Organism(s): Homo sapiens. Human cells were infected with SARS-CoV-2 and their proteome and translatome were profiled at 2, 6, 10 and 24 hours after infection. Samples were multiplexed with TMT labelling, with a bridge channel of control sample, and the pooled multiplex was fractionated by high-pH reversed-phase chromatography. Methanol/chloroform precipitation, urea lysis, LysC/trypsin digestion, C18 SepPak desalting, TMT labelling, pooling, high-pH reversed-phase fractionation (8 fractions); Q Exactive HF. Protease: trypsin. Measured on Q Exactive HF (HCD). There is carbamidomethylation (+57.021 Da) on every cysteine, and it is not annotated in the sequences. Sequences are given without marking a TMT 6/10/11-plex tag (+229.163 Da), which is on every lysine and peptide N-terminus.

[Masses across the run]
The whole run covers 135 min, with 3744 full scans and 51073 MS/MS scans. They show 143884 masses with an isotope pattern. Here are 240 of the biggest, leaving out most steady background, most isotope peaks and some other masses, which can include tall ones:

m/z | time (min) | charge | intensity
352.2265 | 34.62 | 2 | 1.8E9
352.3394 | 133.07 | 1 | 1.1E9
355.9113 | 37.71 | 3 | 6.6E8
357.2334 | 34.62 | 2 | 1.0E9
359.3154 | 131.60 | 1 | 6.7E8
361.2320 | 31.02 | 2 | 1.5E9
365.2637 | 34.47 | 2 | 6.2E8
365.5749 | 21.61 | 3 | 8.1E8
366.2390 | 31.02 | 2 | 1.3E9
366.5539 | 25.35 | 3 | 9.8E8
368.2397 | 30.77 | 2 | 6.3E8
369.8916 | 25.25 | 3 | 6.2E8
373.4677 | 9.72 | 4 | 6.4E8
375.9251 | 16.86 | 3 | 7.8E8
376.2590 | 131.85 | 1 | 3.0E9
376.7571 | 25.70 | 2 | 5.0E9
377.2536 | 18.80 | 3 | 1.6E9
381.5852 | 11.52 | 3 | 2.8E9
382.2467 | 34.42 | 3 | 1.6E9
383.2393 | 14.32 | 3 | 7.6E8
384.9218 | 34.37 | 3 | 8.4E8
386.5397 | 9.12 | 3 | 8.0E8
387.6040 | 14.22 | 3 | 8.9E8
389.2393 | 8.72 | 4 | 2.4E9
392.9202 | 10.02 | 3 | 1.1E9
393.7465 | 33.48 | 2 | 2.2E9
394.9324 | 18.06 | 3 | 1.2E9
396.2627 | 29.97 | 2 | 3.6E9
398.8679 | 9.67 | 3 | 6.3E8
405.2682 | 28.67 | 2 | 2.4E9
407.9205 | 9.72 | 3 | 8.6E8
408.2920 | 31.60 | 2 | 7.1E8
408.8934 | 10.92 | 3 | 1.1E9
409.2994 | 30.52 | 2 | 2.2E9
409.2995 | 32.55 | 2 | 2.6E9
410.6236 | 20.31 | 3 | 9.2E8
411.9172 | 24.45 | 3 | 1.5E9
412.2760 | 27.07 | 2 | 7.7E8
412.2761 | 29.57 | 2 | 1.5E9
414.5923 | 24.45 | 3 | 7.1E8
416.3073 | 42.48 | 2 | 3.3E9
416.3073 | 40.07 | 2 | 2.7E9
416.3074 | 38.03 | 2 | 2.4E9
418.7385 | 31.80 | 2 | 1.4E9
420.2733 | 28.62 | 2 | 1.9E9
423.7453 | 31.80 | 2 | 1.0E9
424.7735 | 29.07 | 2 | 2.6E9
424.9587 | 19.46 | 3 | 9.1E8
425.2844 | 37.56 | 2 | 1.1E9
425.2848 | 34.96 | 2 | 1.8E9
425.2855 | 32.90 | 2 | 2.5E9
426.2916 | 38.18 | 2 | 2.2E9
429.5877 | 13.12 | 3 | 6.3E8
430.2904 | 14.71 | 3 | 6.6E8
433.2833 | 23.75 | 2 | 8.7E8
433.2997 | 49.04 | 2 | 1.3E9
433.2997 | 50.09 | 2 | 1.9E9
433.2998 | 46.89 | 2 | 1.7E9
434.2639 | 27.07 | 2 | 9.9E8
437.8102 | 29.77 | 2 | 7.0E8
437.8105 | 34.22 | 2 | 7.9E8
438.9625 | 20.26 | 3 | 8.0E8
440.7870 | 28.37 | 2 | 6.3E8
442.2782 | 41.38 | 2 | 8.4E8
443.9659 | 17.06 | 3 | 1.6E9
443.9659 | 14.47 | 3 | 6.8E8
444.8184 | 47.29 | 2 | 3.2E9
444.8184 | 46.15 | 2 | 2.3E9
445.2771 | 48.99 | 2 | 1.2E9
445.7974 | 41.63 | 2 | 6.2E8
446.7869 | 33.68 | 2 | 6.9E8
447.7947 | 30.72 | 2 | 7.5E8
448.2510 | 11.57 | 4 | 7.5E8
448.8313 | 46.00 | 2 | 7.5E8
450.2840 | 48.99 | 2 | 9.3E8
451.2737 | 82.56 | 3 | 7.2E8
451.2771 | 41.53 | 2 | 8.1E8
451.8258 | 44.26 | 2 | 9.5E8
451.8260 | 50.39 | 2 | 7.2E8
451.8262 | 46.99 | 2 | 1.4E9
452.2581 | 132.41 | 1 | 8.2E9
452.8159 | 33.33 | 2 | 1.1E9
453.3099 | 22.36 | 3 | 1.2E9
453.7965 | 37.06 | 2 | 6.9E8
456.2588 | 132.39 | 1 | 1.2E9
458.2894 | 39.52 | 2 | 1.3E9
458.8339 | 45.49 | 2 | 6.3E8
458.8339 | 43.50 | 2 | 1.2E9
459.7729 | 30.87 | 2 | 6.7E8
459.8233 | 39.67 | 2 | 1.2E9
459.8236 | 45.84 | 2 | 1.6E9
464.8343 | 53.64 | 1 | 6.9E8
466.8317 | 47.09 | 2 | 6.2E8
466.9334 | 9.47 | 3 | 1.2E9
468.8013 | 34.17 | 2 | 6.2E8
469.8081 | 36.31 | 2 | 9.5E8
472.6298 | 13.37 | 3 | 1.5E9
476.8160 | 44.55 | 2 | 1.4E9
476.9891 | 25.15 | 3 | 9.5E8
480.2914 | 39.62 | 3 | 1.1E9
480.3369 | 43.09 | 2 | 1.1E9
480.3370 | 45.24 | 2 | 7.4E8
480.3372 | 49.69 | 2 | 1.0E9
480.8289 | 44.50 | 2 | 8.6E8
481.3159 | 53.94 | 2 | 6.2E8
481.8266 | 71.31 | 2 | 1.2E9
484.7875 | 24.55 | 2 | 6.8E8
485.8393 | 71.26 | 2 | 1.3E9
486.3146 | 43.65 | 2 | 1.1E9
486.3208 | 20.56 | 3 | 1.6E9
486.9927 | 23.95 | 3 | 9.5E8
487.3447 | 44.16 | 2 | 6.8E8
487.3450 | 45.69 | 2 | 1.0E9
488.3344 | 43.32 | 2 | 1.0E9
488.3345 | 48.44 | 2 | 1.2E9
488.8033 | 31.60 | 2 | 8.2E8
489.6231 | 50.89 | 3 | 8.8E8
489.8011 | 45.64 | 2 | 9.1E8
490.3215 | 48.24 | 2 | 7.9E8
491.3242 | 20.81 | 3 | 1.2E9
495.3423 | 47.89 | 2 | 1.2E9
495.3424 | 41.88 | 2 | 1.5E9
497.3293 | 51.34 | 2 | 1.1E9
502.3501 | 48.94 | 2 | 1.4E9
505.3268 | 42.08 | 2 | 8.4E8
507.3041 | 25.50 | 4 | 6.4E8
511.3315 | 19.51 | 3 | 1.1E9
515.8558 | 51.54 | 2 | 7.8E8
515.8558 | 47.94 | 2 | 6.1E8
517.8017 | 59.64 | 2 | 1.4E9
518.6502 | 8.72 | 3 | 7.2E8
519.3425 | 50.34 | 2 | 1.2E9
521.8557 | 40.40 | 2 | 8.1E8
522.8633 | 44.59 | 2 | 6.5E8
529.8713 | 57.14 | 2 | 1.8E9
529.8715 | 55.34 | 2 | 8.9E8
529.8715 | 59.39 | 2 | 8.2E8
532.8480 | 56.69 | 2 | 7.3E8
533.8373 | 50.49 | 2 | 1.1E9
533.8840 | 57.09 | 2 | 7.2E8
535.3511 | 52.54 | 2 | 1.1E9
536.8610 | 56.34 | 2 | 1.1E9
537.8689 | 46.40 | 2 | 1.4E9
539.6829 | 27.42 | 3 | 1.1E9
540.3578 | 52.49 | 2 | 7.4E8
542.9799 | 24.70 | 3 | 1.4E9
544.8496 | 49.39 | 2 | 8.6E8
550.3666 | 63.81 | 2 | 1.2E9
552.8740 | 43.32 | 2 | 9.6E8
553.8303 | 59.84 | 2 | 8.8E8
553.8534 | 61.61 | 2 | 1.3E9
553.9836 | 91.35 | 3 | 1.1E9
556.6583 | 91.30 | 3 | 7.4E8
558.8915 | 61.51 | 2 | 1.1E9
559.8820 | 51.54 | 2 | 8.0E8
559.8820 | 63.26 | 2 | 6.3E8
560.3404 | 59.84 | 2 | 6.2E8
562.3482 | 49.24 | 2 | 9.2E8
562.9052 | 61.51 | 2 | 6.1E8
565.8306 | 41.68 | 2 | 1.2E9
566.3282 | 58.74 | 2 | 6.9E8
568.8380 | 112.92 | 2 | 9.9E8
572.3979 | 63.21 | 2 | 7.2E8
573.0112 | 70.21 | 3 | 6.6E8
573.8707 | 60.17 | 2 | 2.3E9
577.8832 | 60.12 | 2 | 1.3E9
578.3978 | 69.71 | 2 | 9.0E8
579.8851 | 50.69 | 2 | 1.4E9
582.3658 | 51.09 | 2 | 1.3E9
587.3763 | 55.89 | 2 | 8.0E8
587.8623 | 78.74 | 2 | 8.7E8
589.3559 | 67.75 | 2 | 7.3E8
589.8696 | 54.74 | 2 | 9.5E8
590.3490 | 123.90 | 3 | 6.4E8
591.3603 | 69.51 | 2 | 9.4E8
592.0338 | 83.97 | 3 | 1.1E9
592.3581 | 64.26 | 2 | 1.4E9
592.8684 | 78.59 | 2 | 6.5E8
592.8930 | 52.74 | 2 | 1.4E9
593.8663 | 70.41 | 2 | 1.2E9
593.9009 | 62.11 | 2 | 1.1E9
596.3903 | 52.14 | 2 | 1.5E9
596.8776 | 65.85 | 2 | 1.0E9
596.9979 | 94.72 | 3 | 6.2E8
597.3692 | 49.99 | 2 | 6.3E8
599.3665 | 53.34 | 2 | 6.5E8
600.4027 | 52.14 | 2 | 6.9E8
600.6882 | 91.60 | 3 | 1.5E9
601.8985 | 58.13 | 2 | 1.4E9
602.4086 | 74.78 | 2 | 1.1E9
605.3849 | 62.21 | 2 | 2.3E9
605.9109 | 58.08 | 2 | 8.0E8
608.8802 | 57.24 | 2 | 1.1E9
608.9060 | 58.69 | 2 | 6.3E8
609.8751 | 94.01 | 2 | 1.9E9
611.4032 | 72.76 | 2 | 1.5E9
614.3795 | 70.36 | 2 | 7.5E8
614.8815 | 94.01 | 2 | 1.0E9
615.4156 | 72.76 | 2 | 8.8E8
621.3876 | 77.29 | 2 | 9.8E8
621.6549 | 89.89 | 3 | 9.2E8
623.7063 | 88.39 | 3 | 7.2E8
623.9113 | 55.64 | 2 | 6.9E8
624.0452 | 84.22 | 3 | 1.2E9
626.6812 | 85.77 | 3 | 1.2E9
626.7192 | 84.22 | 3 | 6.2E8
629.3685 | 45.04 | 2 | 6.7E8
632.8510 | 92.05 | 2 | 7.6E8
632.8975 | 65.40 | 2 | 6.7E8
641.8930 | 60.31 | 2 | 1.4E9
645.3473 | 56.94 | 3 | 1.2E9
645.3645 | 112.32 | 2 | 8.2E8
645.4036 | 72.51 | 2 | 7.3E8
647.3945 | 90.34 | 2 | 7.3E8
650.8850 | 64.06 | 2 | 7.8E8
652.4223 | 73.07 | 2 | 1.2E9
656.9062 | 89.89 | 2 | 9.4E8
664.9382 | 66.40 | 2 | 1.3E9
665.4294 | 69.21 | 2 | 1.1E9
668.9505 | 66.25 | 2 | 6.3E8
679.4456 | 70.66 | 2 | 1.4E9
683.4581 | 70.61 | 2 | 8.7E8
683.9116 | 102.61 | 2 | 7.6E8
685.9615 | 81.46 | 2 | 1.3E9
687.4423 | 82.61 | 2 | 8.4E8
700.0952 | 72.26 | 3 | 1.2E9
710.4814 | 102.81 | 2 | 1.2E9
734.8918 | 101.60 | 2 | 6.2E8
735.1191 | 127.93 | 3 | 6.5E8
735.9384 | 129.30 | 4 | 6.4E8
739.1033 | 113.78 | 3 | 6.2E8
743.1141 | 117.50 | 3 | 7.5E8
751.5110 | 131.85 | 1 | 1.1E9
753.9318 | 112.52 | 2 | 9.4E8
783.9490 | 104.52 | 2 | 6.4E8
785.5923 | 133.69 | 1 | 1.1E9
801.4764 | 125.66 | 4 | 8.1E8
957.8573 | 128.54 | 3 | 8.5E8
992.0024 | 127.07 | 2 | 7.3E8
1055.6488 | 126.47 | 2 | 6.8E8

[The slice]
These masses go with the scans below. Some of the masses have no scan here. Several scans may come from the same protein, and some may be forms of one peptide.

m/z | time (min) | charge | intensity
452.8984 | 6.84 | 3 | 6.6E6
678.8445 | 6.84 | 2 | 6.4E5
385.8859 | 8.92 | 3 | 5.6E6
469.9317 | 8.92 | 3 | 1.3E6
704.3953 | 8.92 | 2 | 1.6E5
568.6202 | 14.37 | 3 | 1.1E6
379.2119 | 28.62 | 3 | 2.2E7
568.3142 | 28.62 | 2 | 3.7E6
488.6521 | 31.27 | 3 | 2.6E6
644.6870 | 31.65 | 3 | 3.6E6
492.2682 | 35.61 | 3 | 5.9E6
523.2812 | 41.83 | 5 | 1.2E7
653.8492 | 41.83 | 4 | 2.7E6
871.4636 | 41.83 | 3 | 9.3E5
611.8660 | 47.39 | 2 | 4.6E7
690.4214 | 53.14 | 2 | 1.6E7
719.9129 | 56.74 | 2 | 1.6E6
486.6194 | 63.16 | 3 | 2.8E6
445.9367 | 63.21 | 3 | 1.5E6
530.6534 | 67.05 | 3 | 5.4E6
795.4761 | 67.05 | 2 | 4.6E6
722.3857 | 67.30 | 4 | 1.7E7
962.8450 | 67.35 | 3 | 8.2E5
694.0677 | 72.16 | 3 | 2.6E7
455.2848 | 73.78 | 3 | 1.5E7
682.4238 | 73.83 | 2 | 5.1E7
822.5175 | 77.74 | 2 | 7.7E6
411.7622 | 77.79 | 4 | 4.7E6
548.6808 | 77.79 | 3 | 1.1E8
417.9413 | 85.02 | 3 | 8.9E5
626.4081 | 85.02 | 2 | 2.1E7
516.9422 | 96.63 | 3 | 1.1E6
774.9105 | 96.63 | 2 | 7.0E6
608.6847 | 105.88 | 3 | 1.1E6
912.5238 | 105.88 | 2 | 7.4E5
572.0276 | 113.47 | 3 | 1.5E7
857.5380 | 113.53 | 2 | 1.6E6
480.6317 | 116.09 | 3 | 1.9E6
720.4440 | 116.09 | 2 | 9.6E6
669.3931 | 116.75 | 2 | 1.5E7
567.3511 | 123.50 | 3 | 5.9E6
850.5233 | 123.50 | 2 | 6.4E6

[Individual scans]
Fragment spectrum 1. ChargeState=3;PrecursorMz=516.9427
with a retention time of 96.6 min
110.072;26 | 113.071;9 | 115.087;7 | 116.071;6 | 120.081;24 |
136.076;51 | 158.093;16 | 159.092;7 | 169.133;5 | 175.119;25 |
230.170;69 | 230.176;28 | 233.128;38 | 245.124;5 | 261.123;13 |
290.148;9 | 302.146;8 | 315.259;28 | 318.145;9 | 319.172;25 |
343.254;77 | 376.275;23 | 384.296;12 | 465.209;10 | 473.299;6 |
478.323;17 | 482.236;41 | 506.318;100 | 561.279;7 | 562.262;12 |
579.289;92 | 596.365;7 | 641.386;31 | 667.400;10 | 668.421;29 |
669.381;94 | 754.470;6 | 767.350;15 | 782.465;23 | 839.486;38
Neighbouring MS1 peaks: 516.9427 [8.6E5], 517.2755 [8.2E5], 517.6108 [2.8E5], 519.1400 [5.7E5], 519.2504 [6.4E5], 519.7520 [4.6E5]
Potential peptides:
1. LYYLGMPYGSR: 99%
Matched peaks:
175.12 → y1
319.17 → y3
482.24 → y4
579.29 → y5
290.15 → y5 2+
767.35 → y7
343.25 → b1
506.32 → b2
669.38 → b3
782.47 → b4
839.49 → b5
158.09 → y1-NH3
245.12 → y2-NH3
302.15 → y3-NH3
465.21 → y4-NH3
561.28 → y5-H2O
562.26 → y5-NH3
315.26 → a1
478.32 → a2
641.39 → a3
754.47 → a4
233.13 → int. PY-CO
261.12 → int. PY
318.15 → int. PYG
136.08 → immonium Y
230.17 → tag ion

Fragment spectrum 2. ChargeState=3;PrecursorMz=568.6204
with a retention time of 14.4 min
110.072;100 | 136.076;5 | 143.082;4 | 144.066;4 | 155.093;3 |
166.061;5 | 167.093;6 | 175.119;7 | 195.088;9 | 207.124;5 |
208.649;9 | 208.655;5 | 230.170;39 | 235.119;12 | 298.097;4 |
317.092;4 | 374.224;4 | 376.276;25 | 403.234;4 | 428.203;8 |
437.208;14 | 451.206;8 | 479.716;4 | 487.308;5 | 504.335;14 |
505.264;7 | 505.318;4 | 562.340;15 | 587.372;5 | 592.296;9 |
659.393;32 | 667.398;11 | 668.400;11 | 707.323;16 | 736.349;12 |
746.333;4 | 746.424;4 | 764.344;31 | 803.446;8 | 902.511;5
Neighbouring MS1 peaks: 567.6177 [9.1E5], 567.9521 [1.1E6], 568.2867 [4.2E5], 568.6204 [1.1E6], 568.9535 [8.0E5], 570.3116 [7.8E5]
Potential peptides:
1. GSMSN[Deamidated]GHGSPGEK: 99%
Matched peaks:
376.28 → y1
505.32 → y2
562.34 → y3
659.39 → y4
746.42 → y5
803.45 → y6
374.22 → b2
505.26 → b3
592.30 → b4
707.32 → b5
764.34 → b6
451.21 → b7 2+
479.72 → b8 2+
487.31 → y2-H2O
746.33 → b6-H2O
736.35 → a6
167.09 → int. GH-CO
195.09 → int. GH
110.07 → immonium H
230.17 → tag ion

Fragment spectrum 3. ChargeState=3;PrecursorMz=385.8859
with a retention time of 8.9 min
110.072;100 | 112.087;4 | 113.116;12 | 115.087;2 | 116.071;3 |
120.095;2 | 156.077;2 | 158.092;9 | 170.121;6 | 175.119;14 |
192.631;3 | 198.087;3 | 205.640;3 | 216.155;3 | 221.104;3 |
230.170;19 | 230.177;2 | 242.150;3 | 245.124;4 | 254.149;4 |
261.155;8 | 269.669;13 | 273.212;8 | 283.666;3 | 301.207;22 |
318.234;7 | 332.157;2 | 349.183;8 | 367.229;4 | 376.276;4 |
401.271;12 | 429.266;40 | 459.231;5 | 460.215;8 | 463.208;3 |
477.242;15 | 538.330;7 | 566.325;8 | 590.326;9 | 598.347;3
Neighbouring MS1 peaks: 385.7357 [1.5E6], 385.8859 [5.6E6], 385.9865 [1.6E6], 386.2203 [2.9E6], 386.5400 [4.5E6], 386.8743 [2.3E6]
Potential peptides:
1. AQHLQSSR: 99%
Matched peaks:
175.12 → y1
349.18 → y3
477.24 → y4
590.33 → y5
301.21 → b1
429.27 → b2
566.33 → b3
283.67 → b3 2+
158.09 → y1-NH3
245.12 → y2-NH3
332.16 → y3-NH3
459.23 → y4-H2O
460.22 → y4-NH3
273.21 → a1
401.27 → a2
538.33 → a3
242.15 → int. LQ
110.07 → immonium H
112.09 → immonium R-NH3
230.17 → tag ion

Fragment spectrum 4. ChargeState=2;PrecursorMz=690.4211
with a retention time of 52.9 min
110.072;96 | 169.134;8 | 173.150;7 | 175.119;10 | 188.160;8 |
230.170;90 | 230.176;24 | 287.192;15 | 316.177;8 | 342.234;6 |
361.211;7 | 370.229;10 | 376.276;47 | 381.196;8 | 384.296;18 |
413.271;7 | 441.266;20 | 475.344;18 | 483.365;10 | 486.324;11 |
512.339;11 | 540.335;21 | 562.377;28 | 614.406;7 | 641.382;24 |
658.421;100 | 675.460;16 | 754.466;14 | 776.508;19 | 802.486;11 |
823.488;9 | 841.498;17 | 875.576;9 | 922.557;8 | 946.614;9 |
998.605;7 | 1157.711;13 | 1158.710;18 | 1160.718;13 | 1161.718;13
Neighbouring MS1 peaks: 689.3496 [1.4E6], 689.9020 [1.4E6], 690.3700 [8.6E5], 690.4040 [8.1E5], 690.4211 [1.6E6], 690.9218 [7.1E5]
Potential peptides:
1. GM[Oxidation]AVTISVK: 99%
Matched peaks:
376.28 → y1
475.34 → y2
562.38 → y3
675.46 → y4
776.51 → y5
875.58 → y6
946.61 → y7
287.19 → b1
370.23 → b2-CH4SO
441.27 → b3-CH4SO
540.34 → b4-CH4SO
641.38 → b5-CH4SO
754.47 → b6-CH4SO
841.50 → b7-CH4SO
658.42 → parent-CH4SO 2+
230.17 → tag ion

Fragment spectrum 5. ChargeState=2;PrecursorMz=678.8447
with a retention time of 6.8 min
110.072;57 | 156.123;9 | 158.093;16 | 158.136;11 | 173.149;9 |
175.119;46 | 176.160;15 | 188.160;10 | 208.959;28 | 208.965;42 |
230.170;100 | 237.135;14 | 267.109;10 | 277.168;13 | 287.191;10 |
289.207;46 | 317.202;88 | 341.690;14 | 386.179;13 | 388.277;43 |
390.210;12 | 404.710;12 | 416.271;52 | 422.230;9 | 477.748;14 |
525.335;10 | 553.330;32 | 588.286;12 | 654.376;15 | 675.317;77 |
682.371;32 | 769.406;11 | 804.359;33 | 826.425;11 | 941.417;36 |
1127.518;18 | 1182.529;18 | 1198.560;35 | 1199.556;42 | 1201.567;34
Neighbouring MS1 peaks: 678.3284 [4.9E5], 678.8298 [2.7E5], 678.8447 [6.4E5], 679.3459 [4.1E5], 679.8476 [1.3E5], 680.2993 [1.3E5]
Potential peptides:
1. SVHESGQNNR: 99%
Matched peaks:
175.12 → y1
588.29 → y5
675.32 → y6
804.36 → y7
941.42 → y8
317.20 → b1
416.27 → b2
553.33 → b3
682.37 → b4
769.41 → b5
826.43 → b6
477.75 → b7 2+
158.09 → y1-NH3
386.18 → y3-NH3
404.71 → b6-H2O 2+
289.21 → a1
388.28 → a2
525.34 → a3
654.38 → a4
237.14 → int. VH
267.11 → int. HE
110.07 → immonium H
230.17 → tag ion

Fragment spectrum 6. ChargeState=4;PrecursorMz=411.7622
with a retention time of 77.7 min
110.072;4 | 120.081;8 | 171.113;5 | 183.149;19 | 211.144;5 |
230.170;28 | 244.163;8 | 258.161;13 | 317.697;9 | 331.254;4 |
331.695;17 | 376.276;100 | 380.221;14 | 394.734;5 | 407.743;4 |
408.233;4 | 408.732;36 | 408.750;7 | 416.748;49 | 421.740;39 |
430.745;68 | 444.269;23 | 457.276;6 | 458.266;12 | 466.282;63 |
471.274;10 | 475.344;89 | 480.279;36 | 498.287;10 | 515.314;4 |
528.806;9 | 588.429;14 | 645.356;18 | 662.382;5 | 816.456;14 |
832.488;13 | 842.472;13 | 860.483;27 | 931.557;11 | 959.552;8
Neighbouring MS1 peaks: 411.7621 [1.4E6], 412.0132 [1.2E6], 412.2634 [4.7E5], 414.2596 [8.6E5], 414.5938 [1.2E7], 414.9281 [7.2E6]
Potential peptides:
1. REFPTVPLVK: 99%
Matched peaks:
376.28 → y1
475.34 → y2
588.43 → y3
515.31 → b2
258.16 → b2 2+
662.38 → b3
331.70 → b3 2+
380.22 → b4 2+
860.48 → b5
430.75 → b5 2+
959.55 → b6
480.28 → b6 2+
528.81 → b7 2+
498.29 → b2-NH3
645.36 → b3-NH3
842.47 → b5-H2O
421.74 → b5-H2O 2+
471.27 → b6-H2O 2+
832.49 → a5
931.56 → a6
183.15 → int. PL-CO
211.14 → int. PL
120.08 → immonium F
230.17 → tag ion

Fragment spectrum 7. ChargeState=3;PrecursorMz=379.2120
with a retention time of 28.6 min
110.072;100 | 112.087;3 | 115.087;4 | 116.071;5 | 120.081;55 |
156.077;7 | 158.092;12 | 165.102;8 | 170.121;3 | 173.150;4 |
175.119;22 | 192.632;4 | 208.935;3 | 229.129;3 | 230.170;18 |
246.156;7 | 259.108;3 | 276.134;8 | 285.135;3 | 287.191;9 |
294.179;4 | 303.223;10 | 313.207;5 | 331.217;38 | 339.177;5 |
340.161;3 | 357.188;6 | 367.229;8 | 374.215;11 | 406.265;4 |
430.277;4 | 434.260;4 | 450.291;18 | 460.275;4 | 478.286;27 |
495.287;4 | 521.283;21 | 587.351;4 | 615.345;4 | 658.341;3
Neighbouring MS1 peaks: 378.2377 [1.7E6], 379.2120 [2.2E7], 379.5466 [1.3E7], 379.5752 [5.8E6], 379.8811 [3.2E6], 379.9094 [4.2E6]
Potential peptides:
1. TFHFQAR: 99%
Matched peaks:
175.12 → y1
246.16 → y2
374.22 → y3
521.28 → y4
658.34 → y5
331.22 → b1
478.29 → b2
615.35 → b3
158.09 → y1-NH3
229.13 → y2-NH3
357.19 → y3-NH3
460.28 → b2-H2O
303.22 → a1
450.29 → a2
587.35 → a3
276.13 → int. FQ
285.14 → int. FH
110.07 → immonium H
112.09 → immonium R-NH3
120.08 → immonium F
230.17 → tag ion

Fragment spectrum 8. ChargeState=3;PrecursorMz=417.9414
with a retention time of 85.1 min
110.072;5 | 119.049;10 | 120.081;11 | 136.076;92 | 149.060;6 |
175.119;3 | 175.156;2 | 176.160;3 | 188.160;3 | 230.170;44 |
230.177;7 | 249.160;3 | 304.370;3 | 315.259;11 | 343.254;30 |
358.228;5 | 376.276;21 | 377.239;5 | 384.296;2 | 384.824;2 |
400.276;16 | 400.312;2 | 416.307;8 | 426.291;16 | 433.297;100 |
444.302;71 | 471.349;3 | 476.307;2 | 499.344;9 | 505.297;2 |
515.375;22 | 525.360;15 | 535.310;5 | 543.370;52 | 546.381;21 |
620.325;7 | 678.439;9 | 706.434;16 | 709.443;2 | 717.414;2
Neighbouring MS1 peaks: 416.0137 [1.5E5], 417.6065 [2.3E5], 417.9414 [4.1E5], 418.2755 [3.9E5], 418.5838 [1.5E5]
Potential peptides:
1. LTVYLGK: 98%
Matched peaks:
376.28 → y1
433.30 → y2
546.38 → y3
709.44 → y4
343.25 → b1
444.30 → b2
543.37 → b3
706.43 → b4
426.29 → b2-H2O
525.36 → b3-H2O
315.26 → a1
416.31 → a2
515.38 → a3
678.44 → a4
136.08 → immonium Y
230.17 → tag ion

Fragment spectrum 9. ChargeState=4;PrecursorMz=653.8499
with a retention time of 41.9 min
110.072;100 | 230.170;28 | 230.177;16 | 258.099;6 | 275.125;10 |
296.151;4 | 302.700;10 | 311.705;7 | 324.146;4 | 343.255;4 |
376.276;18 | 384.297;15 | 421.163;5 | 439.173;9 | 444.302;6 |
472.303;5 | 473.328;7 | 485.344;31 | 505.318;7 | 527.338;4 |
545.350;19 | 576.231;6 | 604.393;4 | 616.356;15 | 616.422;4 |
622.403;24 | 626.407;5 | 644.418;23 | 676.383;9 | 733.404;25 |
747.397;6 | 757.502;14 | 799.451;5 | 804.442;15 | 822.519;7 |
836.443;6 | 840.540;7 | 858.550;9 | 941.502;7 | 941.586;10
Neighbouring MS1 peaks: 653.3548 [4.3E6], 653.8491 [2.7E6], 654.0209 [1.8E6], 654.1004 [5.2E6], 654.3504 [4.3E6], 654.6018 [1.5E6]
Potential peptides:
1. LTTVLTTHHHWDHAGGNEK: 99%
Matched peaks:
376.28 → y1
505.32 → y2
676.38 → y4
733.40 → y5
804.44 → y6
941.50 → y7
343.26 → b1
444.30 → b2
545.35 → b3
644.42 → b4
757.50 → b5
858.55 → b6
836.44 → b12 2+
527.34 → b3-H2O
626.41 → b4-H2O
840.54 → b6-H2O
941.59 → b7-H2O
616.42 → a4
275.13 → int. HH
296.15 → int. HW-CO
324.15 → int. HW
439.17 → int. HWD
576.23 → int. HHWD
110.07 → immonium H
230.17 → tag ion

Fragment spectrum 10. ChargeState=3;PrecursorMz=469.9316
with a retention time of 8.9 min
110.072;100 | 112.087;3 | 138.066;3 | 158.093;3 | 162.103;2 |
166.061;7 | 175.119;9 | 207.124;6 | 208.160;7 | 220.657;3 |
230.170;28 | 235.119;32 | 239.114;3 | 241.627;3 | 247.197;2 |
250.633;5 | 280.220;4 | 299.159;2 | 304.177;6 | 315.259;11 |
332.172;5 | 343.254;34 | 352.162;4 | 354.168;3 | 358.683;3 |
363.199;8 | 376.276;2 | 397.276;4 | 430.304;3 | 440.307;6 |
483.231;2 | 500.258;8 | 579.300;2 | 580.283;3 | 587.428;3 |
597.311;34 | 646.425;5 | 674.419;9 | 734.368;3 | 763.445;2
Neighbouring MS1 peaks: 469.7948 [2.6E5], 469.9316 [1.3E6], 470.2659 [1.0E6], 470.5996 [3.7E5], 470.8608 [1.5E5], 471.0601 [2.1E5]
Potential peptides:
1. IPPHHPHTSR: 99%
Matched peaks:
175.12 → y1
363.20 → y3
500.26 → y4
250.63 → y4 2+
597.31 → y5
299.16 → y5 2+
734.37 → y6
343.25 → b1
440.31 → b2
674.42 → b4
158.09 → y1-NH3
483.23 → y4-NH3
241.63 → y4-H2O 2+
579.30 → y5-H2O
580.28 → y5-NH3
358.68 → y6-H2O 2+
315.26 → a1
646.43 → a4
207.12 → int. PH-CO
235.12 → int. PH
239.11 → int. HT
332.17 → int. PPH
110.07 → immonium H
112.09 → immonium R-NH3
230.17 → tag ion

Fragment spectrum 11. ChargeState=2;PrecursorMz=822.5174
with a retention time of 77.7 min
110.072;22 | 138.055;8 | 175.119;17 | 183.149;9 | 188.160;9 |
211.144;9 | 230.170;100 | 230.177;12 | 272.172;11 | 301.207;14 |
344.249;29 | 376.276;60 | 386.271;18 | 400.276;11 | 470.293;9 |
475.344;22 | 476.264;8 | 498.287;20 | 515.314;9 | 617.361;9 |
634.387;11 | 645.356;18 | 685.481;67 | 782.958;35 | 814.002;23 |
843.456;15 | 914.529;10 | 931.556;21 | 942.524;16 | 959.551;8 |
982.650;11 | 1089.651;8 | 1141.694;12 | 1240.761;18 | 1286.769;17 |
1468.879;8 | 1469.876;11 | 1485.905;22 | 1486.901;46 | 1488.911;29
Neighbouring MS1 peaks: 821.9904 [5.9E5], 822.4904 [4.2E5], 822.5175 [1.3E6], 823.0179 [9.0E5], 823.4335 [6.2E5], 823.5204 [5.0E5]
Same neutral mass as scan 6, at another charge and at about the same time. Recurring here: scan 6's b2, b6, y1 and y2.
Potential peptides:
1. REFPTVPLVK: 99%
Matched peaks:
376.28 → y1
475.34 → y2
685.48 → y4
982.65 → y7
386.27 → b1
515.31 → b2
959.55 → b6
1240.76 → y9-H2O
498.29 → b2-NH3
645.36 → b3-NH3
843.46 → b5-NH3
942.52 → b6-NH3
634.39 → a3
931.56 → a6
814.00 → parent-NH3 2+
230.17 → tag ion

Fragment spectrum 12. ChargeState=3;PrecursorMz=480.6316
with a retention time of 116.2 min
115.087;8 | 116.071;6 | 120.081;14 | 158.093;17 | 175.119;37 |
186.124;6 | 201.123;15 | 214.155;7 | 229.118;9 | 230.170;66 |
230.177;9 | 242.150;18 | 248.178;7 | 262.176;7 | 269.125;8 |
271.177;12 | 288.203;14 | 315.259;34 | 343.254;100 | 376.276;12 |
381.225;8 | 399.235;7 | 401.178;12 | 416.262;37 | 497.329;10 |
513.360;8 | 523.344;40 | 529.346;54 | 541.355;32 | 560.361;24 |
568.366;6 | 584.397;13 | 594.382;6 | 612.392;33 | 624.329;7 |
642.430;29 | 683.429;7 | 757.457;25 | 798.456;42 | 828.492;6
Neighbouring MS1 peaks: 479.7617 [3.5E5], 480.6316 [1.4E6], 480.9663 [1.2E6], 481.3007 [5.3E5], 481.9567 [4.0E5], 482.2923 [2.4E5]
Potential peptides:
1. LPTAADLLQIR: 99%
Matched peaks:
175.12 → y1
288.20 → y2
416.26 → y3
529.35 → y4
642.43 → y5
757.46 → y6
828.49 → y7
343.25 → b1
541.36 → b3
612.39 → b4
683.43 → b5
798.46 → b6
158.09 → y1-NH3
271.18 → y2-NH3
399.24 → y3-NH3
523.34 → b3-H2O
594.38 → b4-H2O
315.26 → a1
513.36 → a3
584.40 → a4
201.12 → int. DL-CO
214.16 → int. LQ-CO
229.12 → int. DL
242.15 → int. LQ
230.17 → tag ion

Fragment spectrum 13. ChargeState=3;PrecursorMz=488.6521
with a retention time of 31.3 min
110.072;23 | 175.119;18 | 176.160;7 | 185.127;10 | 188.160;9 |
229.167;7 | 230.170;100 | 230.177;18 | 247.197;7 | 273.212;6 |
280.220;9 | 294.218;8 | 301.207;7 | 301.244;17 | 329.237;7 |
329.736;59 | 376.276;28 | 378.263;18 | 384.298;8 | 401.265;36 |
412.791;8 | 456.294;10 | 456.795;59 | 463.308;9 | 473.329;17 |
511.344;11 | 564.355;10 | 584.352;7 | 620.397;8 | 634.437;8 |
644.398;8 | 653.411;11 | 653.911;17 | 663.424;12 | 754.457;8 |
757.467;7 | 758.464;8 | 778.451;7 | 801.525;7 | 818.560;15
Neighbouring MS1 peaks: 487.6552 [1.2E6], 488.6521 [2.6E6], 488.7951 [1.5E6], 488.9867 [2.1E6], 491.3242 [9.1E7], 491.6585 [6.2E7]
Potential peptides:
1. KVDVTSK: 99%
Matched peaks:
376.28 → y1
463.31 → y2
564.36 → y3
663.42 → y4
778.45 → y5
294.22 → b1 2+
801.53 → b3
401.27 → b3 2+
230.17 → tag ion

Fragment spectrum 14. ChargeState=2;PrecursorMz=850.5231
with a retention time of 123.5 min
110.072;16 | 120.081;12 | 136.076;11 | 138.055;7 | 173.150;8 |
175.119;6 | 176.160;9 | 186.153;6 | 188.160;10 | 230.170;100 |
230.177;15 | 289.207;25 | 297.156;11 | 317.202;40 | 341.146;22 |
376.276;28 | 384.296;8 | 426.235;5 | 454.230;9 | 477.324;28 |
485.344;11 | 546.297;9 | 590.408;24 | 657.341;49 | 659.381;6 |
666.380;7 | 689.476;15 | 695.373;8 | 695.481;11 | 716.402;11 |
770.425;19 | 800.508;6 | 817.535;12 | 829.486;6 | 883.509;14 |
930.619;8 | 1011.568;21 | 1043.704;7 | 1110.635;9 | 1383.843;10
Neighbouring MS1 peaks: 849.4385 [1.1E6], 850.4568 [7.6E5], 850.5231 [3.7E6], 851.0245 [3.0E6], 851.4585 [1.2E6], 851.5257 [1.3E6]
Potential peptides:
1. SPGADLLQVLTK: 99%
Matched peaks:
376.28 → y1
477.32 → y2
590.41 → y3
689.48 → y4
817.54 → y5
930.62 → y6
1043.70 → y7
1383.84 → y11
317.20 → b1
657.34 → b5
770.43 → b6
883.51 → b7
1011.57 → b8
1110.64 → b9
800.51 → y5-NH3
289.21 → a1
341.15 → int. PGAD
454.23 → int. PGADL
230.17 → tag ion

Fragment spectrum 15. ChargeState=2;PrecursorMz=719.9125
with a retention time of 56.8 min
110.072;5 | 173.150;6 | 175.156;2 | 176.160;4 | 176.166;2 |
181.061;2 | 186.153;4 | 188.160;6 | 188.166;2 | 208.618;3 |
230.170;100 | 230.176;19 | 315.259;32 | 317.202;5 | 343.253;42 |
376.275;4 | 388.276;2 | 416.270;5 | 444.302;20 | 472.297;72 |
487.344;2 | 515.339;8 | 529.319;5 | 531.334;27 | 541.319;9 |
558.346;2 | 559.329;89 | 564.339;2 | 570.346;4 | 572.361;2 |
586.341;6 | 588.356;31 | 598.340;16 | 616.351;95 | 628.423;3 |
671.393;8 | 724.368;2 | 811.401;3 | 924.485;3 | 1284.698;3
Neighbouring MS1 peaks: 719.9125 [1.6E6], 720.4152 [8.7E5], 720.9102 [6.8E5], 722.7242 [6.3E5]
Potential peptides:
1. SVVISCGMK: 90%
Matched peaks:
376.28 → y1
564.34 → y3
724.37 → y4
811.40 → y5
924.49 → y6
317.20 → b1
416.27 → b2
515.34 → b3
628.42 → b4
388.28 → a2
487.34 → a3
230.17 → tag ion

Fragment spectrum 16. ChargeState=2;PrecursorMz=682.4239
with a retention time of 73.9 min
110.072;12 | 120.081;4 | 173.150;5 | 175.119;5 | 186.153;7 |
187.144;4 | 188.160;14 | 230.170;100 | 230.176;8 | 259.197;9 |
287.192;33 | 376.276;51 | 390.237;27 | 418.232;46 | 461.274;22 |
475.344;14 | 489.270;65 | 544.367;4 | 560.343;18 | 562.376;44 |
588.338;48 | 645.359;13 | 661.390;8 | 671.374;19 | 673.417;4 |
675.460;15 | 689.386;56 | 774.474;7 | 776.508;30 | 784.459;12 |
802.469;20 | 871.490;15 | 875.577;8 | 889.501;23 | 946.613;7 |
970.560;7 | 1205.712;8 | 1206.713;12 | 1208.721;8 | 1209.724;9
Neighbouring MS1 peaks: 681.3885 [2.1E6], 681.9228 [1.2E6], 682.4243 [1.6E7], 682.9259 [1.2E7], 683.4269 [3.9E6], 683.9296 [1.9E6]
Compared with scan 4, this peptide measures about 15.99 Da lighter. The peaks in common include that scan's b1, y1, y2, y3, y4, y5, y6 and y7.
Potential peptides:
1. GMAVTISVK: 99%
Matched peaks:
376.28 → y1
475.34 → y2
562.38 → y3
675.46 → y4
776.51 → y5
875.58 → y6
946.61 → y7
287.19 → b1
418.23 → b2
489.27 → b3
588.34 → b4
689.39 → b5
802.47 → b6
889.50 → b7
544.37 → y3-H2O
671.37 → b5-H2O
784.46 → b6-H2O
871.49 → b7-H2O
970.56 → b8-H2O
259.20 → a1
390.24 → a2
461.27 → a3
560.34 → a4
661.39 → a5
774.47 → a6
673.42 → parent-H2O 2+
230.17 → tag ion

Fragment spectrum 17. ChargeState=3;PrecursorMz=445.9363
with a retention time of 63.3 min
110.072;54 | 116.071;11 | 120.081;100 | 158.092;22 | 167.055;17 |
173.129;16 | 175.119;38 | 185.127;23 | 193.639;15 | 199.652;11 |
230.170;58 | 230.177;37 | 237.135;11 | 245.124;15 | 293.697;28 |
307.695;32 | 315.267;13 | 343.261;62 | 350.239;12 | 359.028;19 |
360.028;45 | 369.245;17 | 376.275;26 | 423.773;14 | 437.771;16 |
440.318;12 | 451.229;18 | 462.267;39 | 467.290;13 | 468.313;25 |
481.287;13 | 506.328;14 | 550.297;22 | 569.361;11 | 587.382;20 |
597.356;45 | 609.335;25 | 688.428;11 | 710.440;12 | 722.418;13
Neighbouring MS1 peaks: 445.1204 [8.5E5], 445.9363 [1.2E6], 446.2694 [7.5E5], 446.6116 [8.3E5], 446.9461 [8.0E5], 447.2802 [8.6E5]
Potential peptides:
1. RVELFSLSR: 99%
Matched peaks:
175.12 → y1
462.27 → y4
609.34 → y5
722.42 → y6
193.64 → b1 2+
307.70 → b3 2+
437.77 → b5 2+
481.29 → b6 2+
158.09 → y1-NH3
245.12 → y2-NH3
468.31 → b2-NH3
597.36 → b3-NH3
710.44 → b4-NH3
120.08 → immonium F
230.17 → tag ion

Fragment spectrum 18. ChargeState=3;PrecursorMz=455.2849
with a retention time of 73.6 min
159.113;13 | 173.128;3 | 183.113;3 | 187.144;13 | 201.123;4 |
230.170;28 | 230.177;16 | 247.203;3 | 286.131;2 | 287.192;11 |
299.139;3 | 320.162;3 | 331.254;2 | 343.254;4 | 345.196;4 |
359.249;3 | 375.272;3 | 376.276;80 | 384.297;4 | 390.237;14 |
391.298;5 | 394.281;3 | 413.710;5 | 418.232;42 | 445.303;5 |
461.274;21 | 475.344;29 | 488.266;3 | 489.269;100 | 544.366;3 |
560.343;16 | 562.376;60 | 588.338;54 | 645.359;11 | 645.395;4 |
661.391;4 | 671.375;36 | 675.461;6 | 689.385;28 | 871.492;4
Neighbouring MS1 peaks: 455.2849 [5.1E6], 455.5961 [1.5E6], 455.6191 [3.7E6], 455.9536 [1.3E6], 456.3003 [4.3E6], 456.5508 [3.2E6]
Same neutral mass as scan 16, in a different charge state and at about the same time. The peaks in common include scan 16's b2, b3, b4, b5, y1, y2, y3 and y4.
Potential peptides:
1. GMAVTISVK: 99%
Matched peaks:
376.28 → y1
475.34 → y2
562.38 → y3
675.46 → y4
287.19 → b1
418.23 → b2
489.27 → b3
588.34 → b4
689.39 → b5
359.25 → y1-NH3
544.37 → y3-H2O
671.38 → b5-H2O
871.49 → b7-H2O
390.24 → a2
461.27 → a3
560.34 → a4
661.39 → a5
173.13 → int. VT-CO
183.11 → int. VT-H2O
201.12 → int. VT
230.17 → tag ion

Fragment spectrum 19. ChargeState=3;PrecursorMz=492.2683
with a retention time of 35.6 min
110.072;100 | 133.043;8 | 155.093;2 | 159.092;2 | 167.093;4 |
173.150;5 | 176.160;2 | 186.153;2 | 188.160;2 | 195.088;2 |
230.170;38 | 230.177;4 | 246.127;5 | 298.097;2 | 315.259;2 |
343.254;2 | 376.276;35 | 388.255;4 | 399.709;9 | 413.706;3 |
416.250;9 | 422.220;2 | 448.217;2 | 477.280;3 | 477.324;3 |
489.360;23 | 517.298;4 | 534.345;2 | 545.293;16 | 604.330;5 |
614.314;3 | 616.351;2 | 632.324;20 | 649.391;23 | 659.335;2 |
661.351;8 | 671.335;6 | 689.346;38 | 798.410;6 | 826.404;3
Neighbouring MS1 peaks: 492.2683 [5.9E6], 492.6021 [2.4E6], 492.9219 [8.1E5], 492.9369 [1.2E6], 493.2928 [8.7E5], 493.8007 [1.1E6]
Potential peptides:
1. WESGHCLK: 99%
Matched peaks:
376.28 → y1
489.36 → y2
649.39 → y3
416.25 → b1
545.29 → b2
632.32 → b3
689.35 → b4
826.40 → b5
413.71 → b5 2+
614.31 → b3-H2O
671.34 → b4-H2O
388.26 → a1
517.30 → a2
604.33 → a3
661.35 → a4
798.41 → a5
167.09 → int. GH-CO
195.09 → int. GH
298.10 → int. HC
110.07 → immonium H
133.04 → immonium C(cam)
159.09 → immonium W
230.17 → tag ion

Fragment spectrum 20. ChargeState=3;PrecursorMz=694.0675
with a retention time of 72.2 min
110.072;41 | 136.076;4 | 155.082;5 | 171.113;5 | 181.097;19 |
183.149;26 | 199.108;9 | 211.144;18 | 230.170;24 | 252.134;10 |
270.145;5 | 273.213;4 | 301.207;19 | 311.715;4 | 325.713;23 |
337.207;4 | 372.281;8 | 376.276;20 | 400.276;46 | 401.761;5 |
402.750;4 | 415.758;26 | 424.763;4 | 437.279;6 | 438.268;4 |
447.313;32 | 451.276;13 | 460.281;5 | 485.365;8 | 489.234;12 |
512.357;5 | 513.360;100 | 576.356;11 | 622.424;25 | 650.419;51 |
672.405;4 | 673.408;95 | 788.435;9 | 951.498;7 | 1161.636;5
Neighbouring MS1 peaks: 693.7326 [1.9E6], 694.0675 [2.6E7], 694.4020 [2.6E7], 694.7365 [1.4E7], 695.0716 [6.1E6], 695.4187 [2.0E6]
Potential peptides:
1. AVLHPTAPLYDPEAK: 99%
Matched peaks:
376.28 → y1
447.31 → y2
576.36 → y3
673.41 → y4
337.21 → y4 2+
788.44 → y5
951.50 → y6
1161.64 → y8
301.21 → b1
400.28 → b2
513.36 → b3
650.42 → b4
325.71 → b4 2+
424.76 → b6 2+
460.28 → b7 2+
415.76 → b6-H2O 2+
451.28 → b7-H2O 2+
273.21 → a1
372.28 → a2
485.37 → a3
622.42 → a4
171.11 → int. PT-CO
181.10 → int. PT-H2O
183.15 → int. PL-CO
199.11 → int. PT
211.14 → int. PL
252.13 → int. PTA-H2O
270.15 → int. PTA
489.23 → int. PLYD
110.07 → immonium H
136.08 → immonium Y
230.17 → tag ion

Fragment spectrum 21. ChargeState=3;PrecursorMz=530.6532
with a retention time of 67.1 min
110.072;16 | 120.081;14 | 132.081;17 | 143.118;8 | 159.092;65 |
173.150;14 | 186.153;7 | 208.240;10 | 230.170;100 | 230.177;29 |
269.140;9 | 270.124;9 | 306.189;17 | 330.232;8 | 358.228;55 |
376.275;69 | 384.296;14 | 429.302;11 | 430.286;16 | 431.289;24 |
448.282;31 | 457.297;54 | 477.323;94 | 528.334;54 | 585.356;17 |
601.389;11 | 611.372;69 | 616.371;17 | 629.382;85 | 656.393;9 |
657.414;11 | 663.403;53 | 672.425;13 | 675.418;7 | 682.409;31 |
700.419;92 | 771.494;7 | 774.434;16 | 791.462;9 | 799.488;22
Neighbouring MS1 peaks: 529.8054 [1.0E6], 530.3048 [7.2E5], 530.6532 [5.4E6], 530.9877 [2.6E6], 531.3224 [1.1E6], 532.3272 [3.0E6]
Potential peptides:
1. QVATAVQWTK: 99%
Matched peaks:
376.28 → y1
477.32 → y2
663.40 → y3
791.46 → y4
358.23 → b1
457.30 → b2
528.33 → b3
629.38 → b4
700.42 → b5
799.49 → b6
774.43 → y4-NH3
611.37 → b4-H2O
682.41 → b5-H2O
330.23 → a1
429.30 → a2
601.39 → a4
672.43 → a5
771.49 → a6
159.09 → immonium W
230.17 → tag ion

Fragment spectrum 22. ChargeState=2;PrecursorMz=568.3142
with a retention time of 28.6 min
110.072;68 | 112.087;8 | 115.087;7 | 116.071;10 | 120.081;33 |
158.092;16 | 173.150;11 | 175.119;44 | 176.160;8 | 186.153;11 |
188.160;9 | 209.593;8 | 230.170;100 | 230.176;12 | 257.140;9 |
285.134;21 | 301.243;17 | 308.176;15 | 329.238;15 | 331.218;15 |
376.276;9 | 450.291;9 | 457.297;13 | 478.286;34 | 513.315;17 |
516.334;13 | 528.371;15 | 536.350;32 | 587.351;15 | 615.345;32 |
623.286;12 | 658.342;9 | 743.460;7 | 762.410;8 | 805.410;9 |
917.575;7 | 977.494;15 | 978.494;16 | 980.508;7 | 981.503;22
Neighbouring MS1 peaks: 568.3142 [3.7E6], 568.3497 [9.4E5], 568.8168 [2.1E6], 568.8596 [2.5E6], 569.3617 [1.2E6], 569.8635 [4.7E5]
The same neutral mass as scan 7, at another charge and at about the same time. Recurring here: scan 7's b1, b2, b3, y1 and y5.
Potential peptides:
1. TFHFQAR: 99%
Matched peaks:
175.12 → y1
658.34 → y5
805.41 → y6
331.22 → b1
478.29 → b2
615.35 → b3
762.41 → b4
158.09 → y1-NH3
450.29 → a2
587.35 → a3
110.07 → immonium H
112.09 → immonium R-NH3
120.08 → immonium F
230.17 → tag ion

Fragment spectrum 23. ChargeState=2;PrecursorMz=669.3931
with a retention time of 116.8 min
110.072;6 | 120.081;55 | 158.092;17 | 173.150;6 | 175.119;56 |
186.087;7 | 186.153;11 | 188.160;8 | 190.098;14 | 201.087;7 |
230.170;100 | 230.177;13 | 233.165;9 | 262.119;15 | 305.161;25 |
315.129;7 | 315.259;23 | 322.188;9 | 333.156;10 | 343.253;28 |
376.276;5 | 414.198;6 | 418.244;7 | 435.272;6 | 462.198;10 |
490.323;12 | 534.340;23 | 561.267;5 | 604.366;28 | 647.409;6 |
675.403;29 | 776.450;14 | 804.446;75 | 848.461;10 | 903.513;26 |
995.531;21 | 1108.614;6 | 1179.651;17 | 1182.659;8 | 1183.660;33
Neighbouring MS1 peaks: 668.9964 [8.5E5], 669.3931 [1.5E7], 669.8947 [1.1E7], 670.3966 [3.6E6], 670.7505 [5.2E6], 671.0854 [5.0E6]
Potential peptides:
1. IFNAEVLFR: 99%
Matched peaks:
175.12 → y1
322.19 → y2
435.27 → y3
534.34 → y4
848.46 → y7
995.53 → y8
343.25 → b1
490.32 → b2
604.37 → b3
675.40 → b4
804.45 → b5
903.51 → b6
158.09 → y1-NH3
305.16 → y2-NH3
418.24 → y3-NH3
315.26 → a1
647.41 → a4
776.45 → a5
186.09 → int. NA
201.09 → int. AE
262.12 → int. FN
315.13 → int. NAE
333.16 → int. FNA
414.20 → int. NAEV
462.20 → int. FNAE
120.08 → immonium F
230.17 → tag ion

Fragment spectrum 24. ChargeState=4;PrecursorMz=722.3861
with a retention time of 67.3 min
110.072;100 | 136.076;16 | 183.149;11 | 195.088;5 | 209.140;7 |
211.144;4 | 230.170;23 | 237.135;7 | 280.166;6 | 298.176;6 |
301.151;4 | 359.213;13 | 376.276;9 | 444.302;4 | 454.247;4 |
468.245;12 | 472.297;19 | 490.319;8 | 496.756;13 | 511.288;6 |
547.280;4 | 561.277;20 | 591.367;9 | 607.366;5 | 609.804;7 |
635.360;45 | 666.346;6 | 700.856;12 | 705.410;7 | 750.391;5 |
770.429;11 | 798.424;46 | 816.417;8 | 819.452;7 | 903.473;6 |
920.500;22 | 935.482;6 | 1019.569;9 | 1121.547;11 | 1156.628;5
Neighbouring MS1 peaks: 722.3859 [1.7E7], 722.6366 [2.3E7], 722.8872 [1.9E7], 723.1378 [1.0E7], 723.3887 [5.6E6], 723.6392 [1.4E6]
Potential peptides:
1. EIYYHGEPISVNVHVTNNTNK: 99%
Matched peaks:
376.28 → y1
490.32 → y2
591.37 → y3
705.41 → y4
819.45 → y5
920.50 → y6
1019.57 → y7
1156.63 → y8
359.21 → b1
472.30 → b2
635.36 → b3
798.42 → b4
935.48 → b5
468.25 → b5 2+
496.76 → b6 2+
1121.55 → b7
561.28 → b7 2+
609.80 → b8 2+
666.35 → b9 2+
816.42 → b12 2+
903.47 → y6-NH3
700.86 → b10-H2O 2+
750.39 → b11-H2O 2+
444.30 → a2
607.37 → a3
770.43 → a4
183.15 → int. PI-CO
195.09 → int. HG
209.14 → int. VH-CO
211.14 → int. PI
237.14 → int. VH
280.17 → int. PIS-H2O
298.18 → int. PIS
301.15 → int. SVN
511.29 → int. PISVN
110.07 → immonium H
136.08 → immonium Y
230.17 → tag ion

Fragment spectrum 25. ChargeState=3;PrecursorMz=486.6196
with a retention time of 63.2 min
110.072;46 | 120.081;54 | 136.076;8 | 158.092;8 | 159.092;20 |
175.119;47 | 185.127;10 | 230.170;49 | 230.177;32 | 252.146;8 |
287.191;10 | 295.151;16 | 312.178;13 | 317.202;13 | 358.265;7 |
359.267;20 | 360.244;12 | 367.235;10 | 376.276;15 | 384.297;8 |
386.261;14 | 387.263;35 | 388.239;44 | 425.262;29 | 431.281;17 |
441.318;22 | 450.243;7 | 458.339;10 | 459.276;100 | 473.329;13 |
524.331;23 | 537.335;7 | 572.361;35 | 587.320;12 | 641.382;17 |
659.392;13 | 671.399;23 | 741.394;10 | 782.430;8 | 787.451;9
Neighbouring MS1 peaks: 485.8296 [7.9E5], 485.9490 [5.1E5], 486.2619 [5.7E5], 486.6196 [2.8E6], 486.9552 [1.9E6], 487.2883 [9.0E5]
Potential peptides:
1. SAALSQFVIHR: 99%
Matched peaks:
175.12 → y1
312.18 → y2
425.26 → y3
524.33 → y4
671.40 → y5
317.20 → b1
388.24 → b2
459.28 → b3
572.36 → b4
659.39 → b5
787.45 → b6
158.09 → y1-NH3
295.15 → y2-NH3
782.43 → y6-NH3
641.38 → b5-H2O
360.24 → a2
431.28 → a3
185.13 → int. AL
110.07 → immonium H
120.08 → immonium F
230.17 → tag ion

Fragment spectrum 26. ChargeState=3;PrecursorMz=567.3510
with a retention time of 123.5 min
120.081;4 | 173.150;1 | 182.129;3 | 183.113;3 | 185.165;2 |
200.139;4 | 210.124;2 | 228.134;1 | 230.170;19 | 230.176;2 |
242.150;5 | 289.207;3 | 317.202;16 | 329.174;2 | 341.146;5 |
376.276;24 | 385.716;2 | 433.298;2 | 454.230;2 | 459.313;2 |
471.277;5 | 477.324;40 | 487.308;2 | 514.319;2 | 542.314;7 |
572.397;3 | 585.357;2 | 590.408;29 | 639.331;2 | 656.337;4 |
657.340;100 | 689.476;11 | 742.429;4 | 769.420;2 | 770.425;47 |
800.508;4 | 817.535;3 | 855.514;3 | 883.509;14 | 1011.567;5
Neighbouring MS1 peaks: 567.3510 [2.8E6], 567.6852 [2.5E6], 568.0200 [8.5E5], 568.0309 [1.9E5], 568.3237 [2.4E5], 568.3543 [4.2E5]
The same neutral mass as scan 14, in a different charge state and at about the same time. Recurring here: that scan's b6, b7, b8, y1, y2, y3, y4 and y5.
Potential peptides:
1. SPGADLLQVLTK: 99%
Matched peaks:
376.28 → y1
477.32 → y2
590.41 → y3
689.48 → y4
817.54 → y5
317.20 → b1
471.28 → b3
542.31 → b4
657.34 → b5
770.43 → b6
883.51 → b7
1011.57 → b8
459.31 → y2-H2O
572.40 → y3-H2O
800.51 → y5-NH3
639.33 → b5-H2O
289.21 → a1
514.32 → a4
742.43 → a6
855.51 → a7
200.14 → int. QV-CO
228.13 → int. QV
242.15 → int. LQ
341.15 → int. PGAD
454.23 → int. PGADL
230.17 → tag ion

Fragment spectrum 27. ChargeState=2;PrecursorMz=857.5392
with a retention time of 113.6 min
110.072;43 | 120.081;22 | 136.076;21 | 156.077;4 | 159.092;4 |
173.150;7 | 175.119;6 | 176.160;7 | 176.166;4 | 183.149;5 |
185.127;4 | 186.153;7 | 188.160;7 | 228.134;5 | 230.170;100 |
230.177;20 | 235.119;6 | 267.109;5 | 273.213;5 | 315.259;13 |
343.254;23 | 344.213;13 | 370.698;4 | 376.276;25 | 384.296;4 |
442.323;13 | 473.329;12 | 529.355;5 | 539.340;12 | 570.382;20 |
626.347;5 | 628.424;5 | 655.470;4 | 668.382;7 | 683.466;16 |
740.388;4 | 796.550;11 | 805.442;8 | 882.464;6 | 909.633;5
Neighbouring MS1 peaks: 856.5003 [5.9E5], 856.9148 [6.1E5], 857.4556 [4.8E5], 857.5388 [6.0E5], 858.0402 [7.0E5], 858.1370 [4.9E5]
Potential peptides:
1. LVQLILHEYK: 99%
Matched peaks:
376.28 → y1
539.34 → y2
668.38 → y3
805.44 → y4
343.25 → b1
442.32 → b2
570.38 → b3
683.47 → b4
796.55 → b5
909.63 → b6
315.26 → a1
655.47 → a4
228.13 → int. VQ
267.11 → int. HE
110.07 → immonium H
136.08 → immonium Y
230.17 → tag ion

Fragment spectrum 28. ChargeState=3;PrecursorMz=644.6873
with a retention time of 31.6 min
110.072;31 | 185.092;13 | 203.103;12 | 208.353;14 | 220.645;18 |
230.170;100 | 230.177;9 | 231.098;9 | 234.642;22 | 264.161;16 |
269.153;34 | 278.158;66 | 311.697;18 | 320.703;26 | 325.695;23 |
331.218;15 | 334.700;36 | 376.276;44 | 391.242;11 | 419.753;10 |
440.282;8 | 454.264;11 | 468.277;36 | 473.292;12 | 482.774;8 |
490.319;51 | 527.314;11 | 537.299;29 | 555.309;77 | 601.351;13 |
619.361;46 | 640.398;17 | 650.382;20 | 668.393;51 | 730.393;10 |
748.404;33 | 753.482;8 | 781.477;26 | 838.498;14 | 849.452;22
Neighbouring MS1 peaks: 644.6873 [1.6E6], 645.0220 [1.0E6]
Potential peptides:
1. THSLLGSGTTEENK: 99%
Matched peaks:
376.28 → y1
490.32 → y2
619.36 → y3
748.40 → y4
849.45 → y5
331.22 → b1
468.28 → b2
234.64 → b2 2+
555.31 → b3
278.16 → b3 2+
668.39 → b4
334.70 → b4 2+
781.48 → b5
391.24 → b5 2+
838.50 → b6
419.75 → b6 2+
473.29 → y2-NH3
601.35 → y3-H2O
730.39 → y4-H2O
537.30 → b3-H2O
269.15 → b3-H2O 2+
650.38 → b4-H2O
325.70 → b4-H2O 2+
454.26 → b7-H2O 2+
482.77 → b8-H2O 2+
440.28 → a2
527.31 → a3
640.40 → a4
753.48 → a5
185.09 → int. TT-H2O
203.10 → int. TT
231.10 → int. TE
110.07 → immonium H
230.17 → tag ion

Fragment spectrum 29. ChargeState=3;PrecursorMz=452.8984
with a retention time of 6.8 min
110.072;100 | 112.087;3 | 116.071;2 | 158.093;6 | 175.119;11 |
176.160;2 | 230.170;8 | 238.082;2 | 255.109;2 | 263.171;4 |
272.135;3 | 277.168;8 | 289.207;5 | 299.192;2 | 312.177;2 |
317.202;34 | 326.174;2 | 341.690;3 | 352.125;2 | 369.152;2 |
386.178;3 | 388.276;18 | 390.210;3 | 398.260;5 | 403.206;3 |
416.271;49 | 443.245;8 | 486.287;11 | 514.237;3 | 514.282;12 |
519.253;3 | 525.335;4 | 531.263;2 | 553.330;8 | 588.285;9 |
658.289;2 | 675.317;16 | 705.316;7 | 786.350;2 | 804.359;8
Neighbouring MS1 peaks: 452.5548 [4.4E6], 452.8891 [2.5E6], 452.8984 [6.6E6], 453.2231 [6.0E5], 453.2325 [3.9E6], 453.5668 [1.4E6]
Same neutral mass as scan 5, at another charge and at about the same time. Recurring here: scan 5's b1, b2, b3, y1, y5, y6 and y7.
Potential peptides:
1. SVHESGQNNR: 99%
Matched peaks:
175.12 → y1
403.21 → y3
531.26 → y4
588.29 → y5
675.32 → y6
804.36 → y7
317.20 → b1
416.27 → b2
553.33 → b3
277.17 → b3 2+
341.69 → b4 2+
158.09 → y1-NH3
272.14 → y2-NH3
386.18 → y3-NH3
514.24 → y4-NH3
658.29 → y6-NH3
786.35 → y7-H2O
398.26 → b2-H2O
289.21 → a1
388.28 → a2
525.34 → a3
110.07 → immonium H
112.09 → immonium R-NH3
230.17 → tag ion

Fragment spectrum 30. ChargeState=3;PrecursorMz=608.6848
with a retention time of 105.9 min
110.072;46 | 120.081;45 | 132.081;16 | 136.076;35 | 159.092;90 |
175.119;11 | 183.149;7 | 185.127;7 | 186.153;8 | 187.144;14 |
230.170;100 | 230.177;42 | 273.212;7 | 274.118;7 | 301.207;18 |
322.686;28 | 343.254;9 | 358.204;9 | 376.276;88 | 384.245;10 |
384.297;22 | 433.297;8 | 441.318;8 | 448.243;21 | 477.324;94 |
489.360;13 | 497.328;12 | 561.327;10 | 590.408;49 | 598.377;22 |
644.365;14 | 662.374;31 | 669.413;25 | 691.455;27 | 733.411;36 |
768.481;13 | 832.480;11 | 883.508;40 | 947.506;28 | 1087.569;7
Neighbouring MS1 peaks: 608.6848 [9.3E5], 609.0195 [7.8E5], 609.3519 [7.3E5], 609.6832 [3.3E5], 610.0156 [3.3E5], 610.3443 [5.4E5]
Potential peptides:
1. AM[Oxidation]LTAVDWTLTK: 99%
Matched peaks:
376.28 → y1
477.32 → y2
590.41 → y3
691.46 → y4
301.21 → b1
448.24 → b2
561.33 → b3
662.37 → b4
733.41 → b5
832.48 → b6
947.51 → b7
384.25 → b2-CH4SO
497.33 → b3-CH4SO
598.38 → b4-CH4SO
644.37 → b4-H2O
669.41 → b5-CH4SO
768.48 → b6-CH4SO
883.51 → b7-CH4SO
273.21 → a1
159.09 → immonium W
230.17 → tag ion

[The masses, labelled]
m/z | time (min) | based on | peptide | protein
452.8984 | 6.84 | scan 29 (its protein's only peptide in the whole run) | SVHESGQNNR | PPP1R9A (rests on one peptide)
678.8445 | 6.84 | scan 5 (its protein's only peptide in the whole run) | SVHESGQNNR | PPP1R9A (rests on one peptide)
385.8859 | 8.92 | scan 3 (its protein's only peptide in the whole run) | AQHLQSSR | TGFB1 (rests on one peptide)
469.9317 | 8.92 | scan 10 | IPPHHPHTSR | PSMF1
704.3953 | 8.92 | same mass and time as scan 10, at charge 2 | IPPHHPHTSR | PSMF1
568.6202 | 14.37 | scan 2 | GSMSN[Deamidated]GHGSPGEK | NAB2
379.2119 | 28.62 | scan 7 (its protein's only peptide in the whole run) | TFHFQAR | OSBPL9 (rests on one peptide)
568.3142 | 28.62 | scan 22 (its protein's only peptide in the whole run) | TFHFQAR | OSBPL9 (rests on one peptide)
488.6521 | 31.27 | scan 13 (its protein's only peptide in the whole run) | KVDVTSK | SH3GL1 (rests on one peptide)
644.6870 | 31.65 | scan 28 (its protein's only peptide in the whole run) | THSLLGSGTTEENK | WIPI1 (rests on one peptide)
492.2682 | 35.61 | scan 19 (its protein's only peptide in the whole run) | WESGHCLK | TATDN1 (rests on one peptide)
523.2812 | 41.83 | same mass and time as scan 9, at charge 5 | LTTVLTTHHHWDHAGGNEK | HAGH
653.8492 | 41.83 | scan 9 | LTTVLTTHHHWDHAGGNEK | HAGH
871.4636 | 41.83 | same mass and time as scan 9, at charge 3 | LTTVLTTHHHWDHAGGNEK | HAGH
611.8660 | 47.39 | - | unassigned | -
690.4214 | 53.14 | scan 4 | GM[Oxidation]AVTISVK | IL18
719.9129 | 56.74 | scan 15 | SVVISCGMK | DRG2
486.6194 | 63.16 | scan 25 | SAALSQFVIHR | ATP9A
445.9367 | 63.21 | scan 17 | RVELFSLSR | NAB2
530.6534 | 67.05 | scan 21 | QVATAVQWTK | ITGA5
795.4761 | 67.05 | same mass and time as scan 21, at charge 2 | QVATAVQWTK | ITGA5
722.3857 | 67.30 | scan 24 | EIYYHGEPISVNVHVTNNTNK | ARRB1
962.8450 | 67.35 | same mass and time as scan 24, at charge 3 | EIYYHGEPISVNVHVTNNTNK | ARRB1
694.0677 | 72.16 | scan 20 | AVLHPTAPLYDPEAK | RHOT2
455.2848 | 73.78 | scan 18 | GMAVTISVK | IL18
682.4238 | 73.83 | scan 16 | GMAVTISVK | IL18
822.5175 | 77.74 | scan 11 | REFPTVPLVK | UGP2
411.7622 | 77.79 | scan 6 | REFPTVPLVK | UGP2
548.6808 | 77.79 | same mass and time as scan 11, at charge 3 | REFPTVPLVK | UGP2
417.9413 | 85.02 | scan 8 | LTVYLGK | ARRB1 (or a close relative)
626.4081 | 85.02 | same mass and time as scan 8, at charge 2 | LTVYLGK | ARRB1 (or a close relative)
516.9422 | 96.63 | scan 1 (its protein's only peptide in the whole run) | LYYLGMPYGSR | DPP9 (rests on one peptide)
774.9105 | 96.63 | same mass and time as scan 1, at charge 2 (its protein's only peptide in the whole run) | LYYLGMPYGSR | DPP9 (rests on one peptide)
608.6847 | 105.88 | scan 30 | AM[Oxidation]LTAVDWTLTK | ATP13A1
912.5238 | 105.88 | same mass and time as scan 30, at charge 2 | AM[Oxidation]LTAVDWTLTK | ATP13A1
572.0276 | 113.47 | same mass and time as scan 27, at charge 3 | LVQLILHEYK | DRG2
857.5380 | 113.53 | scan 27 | LVQLILHEYK | DRG2
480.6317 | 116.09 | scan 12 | LPTAADLLQIR | ATP9A
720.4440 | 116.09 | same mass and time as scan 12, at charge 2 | LPTAADLLQIR | ATP9A
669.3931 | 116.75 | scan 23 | IFNAEVLFR | DRG2
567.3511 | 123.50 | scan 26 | SPGADLLQVLTK | TKFC
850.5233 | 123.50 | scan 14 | SPGADLLQVLTK | TKFC

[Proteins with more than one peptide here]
- Scans 2 and 17: 2 peptides of NGFI-A-binding protein 2 (NAB2, Q15742). These scans cover residues 139-151 and 340-348 of its 525 residues.
- Scans 8 and 24: 2 peptides of Beta-arrestin-1 (ARRB1, P49407). These scans cover residues 18-24 and 206-226 of its 418 residues. 1 of the peptides could also come from a close relative.
- Scans 12 and 25: 2 peptides of Probable phospholipid-transporting ATPase IIA (ATP9A, O75110). These scans cover residues 210-220 and 839-849 of its 1047 residues.
- Scans 15, 23 and 27: 3 peptides of Developmentally-regulated GTP-binding protein 2 (DRG2, P55039). These scans cover residues 202-220 and 265-273 of its 364 residues.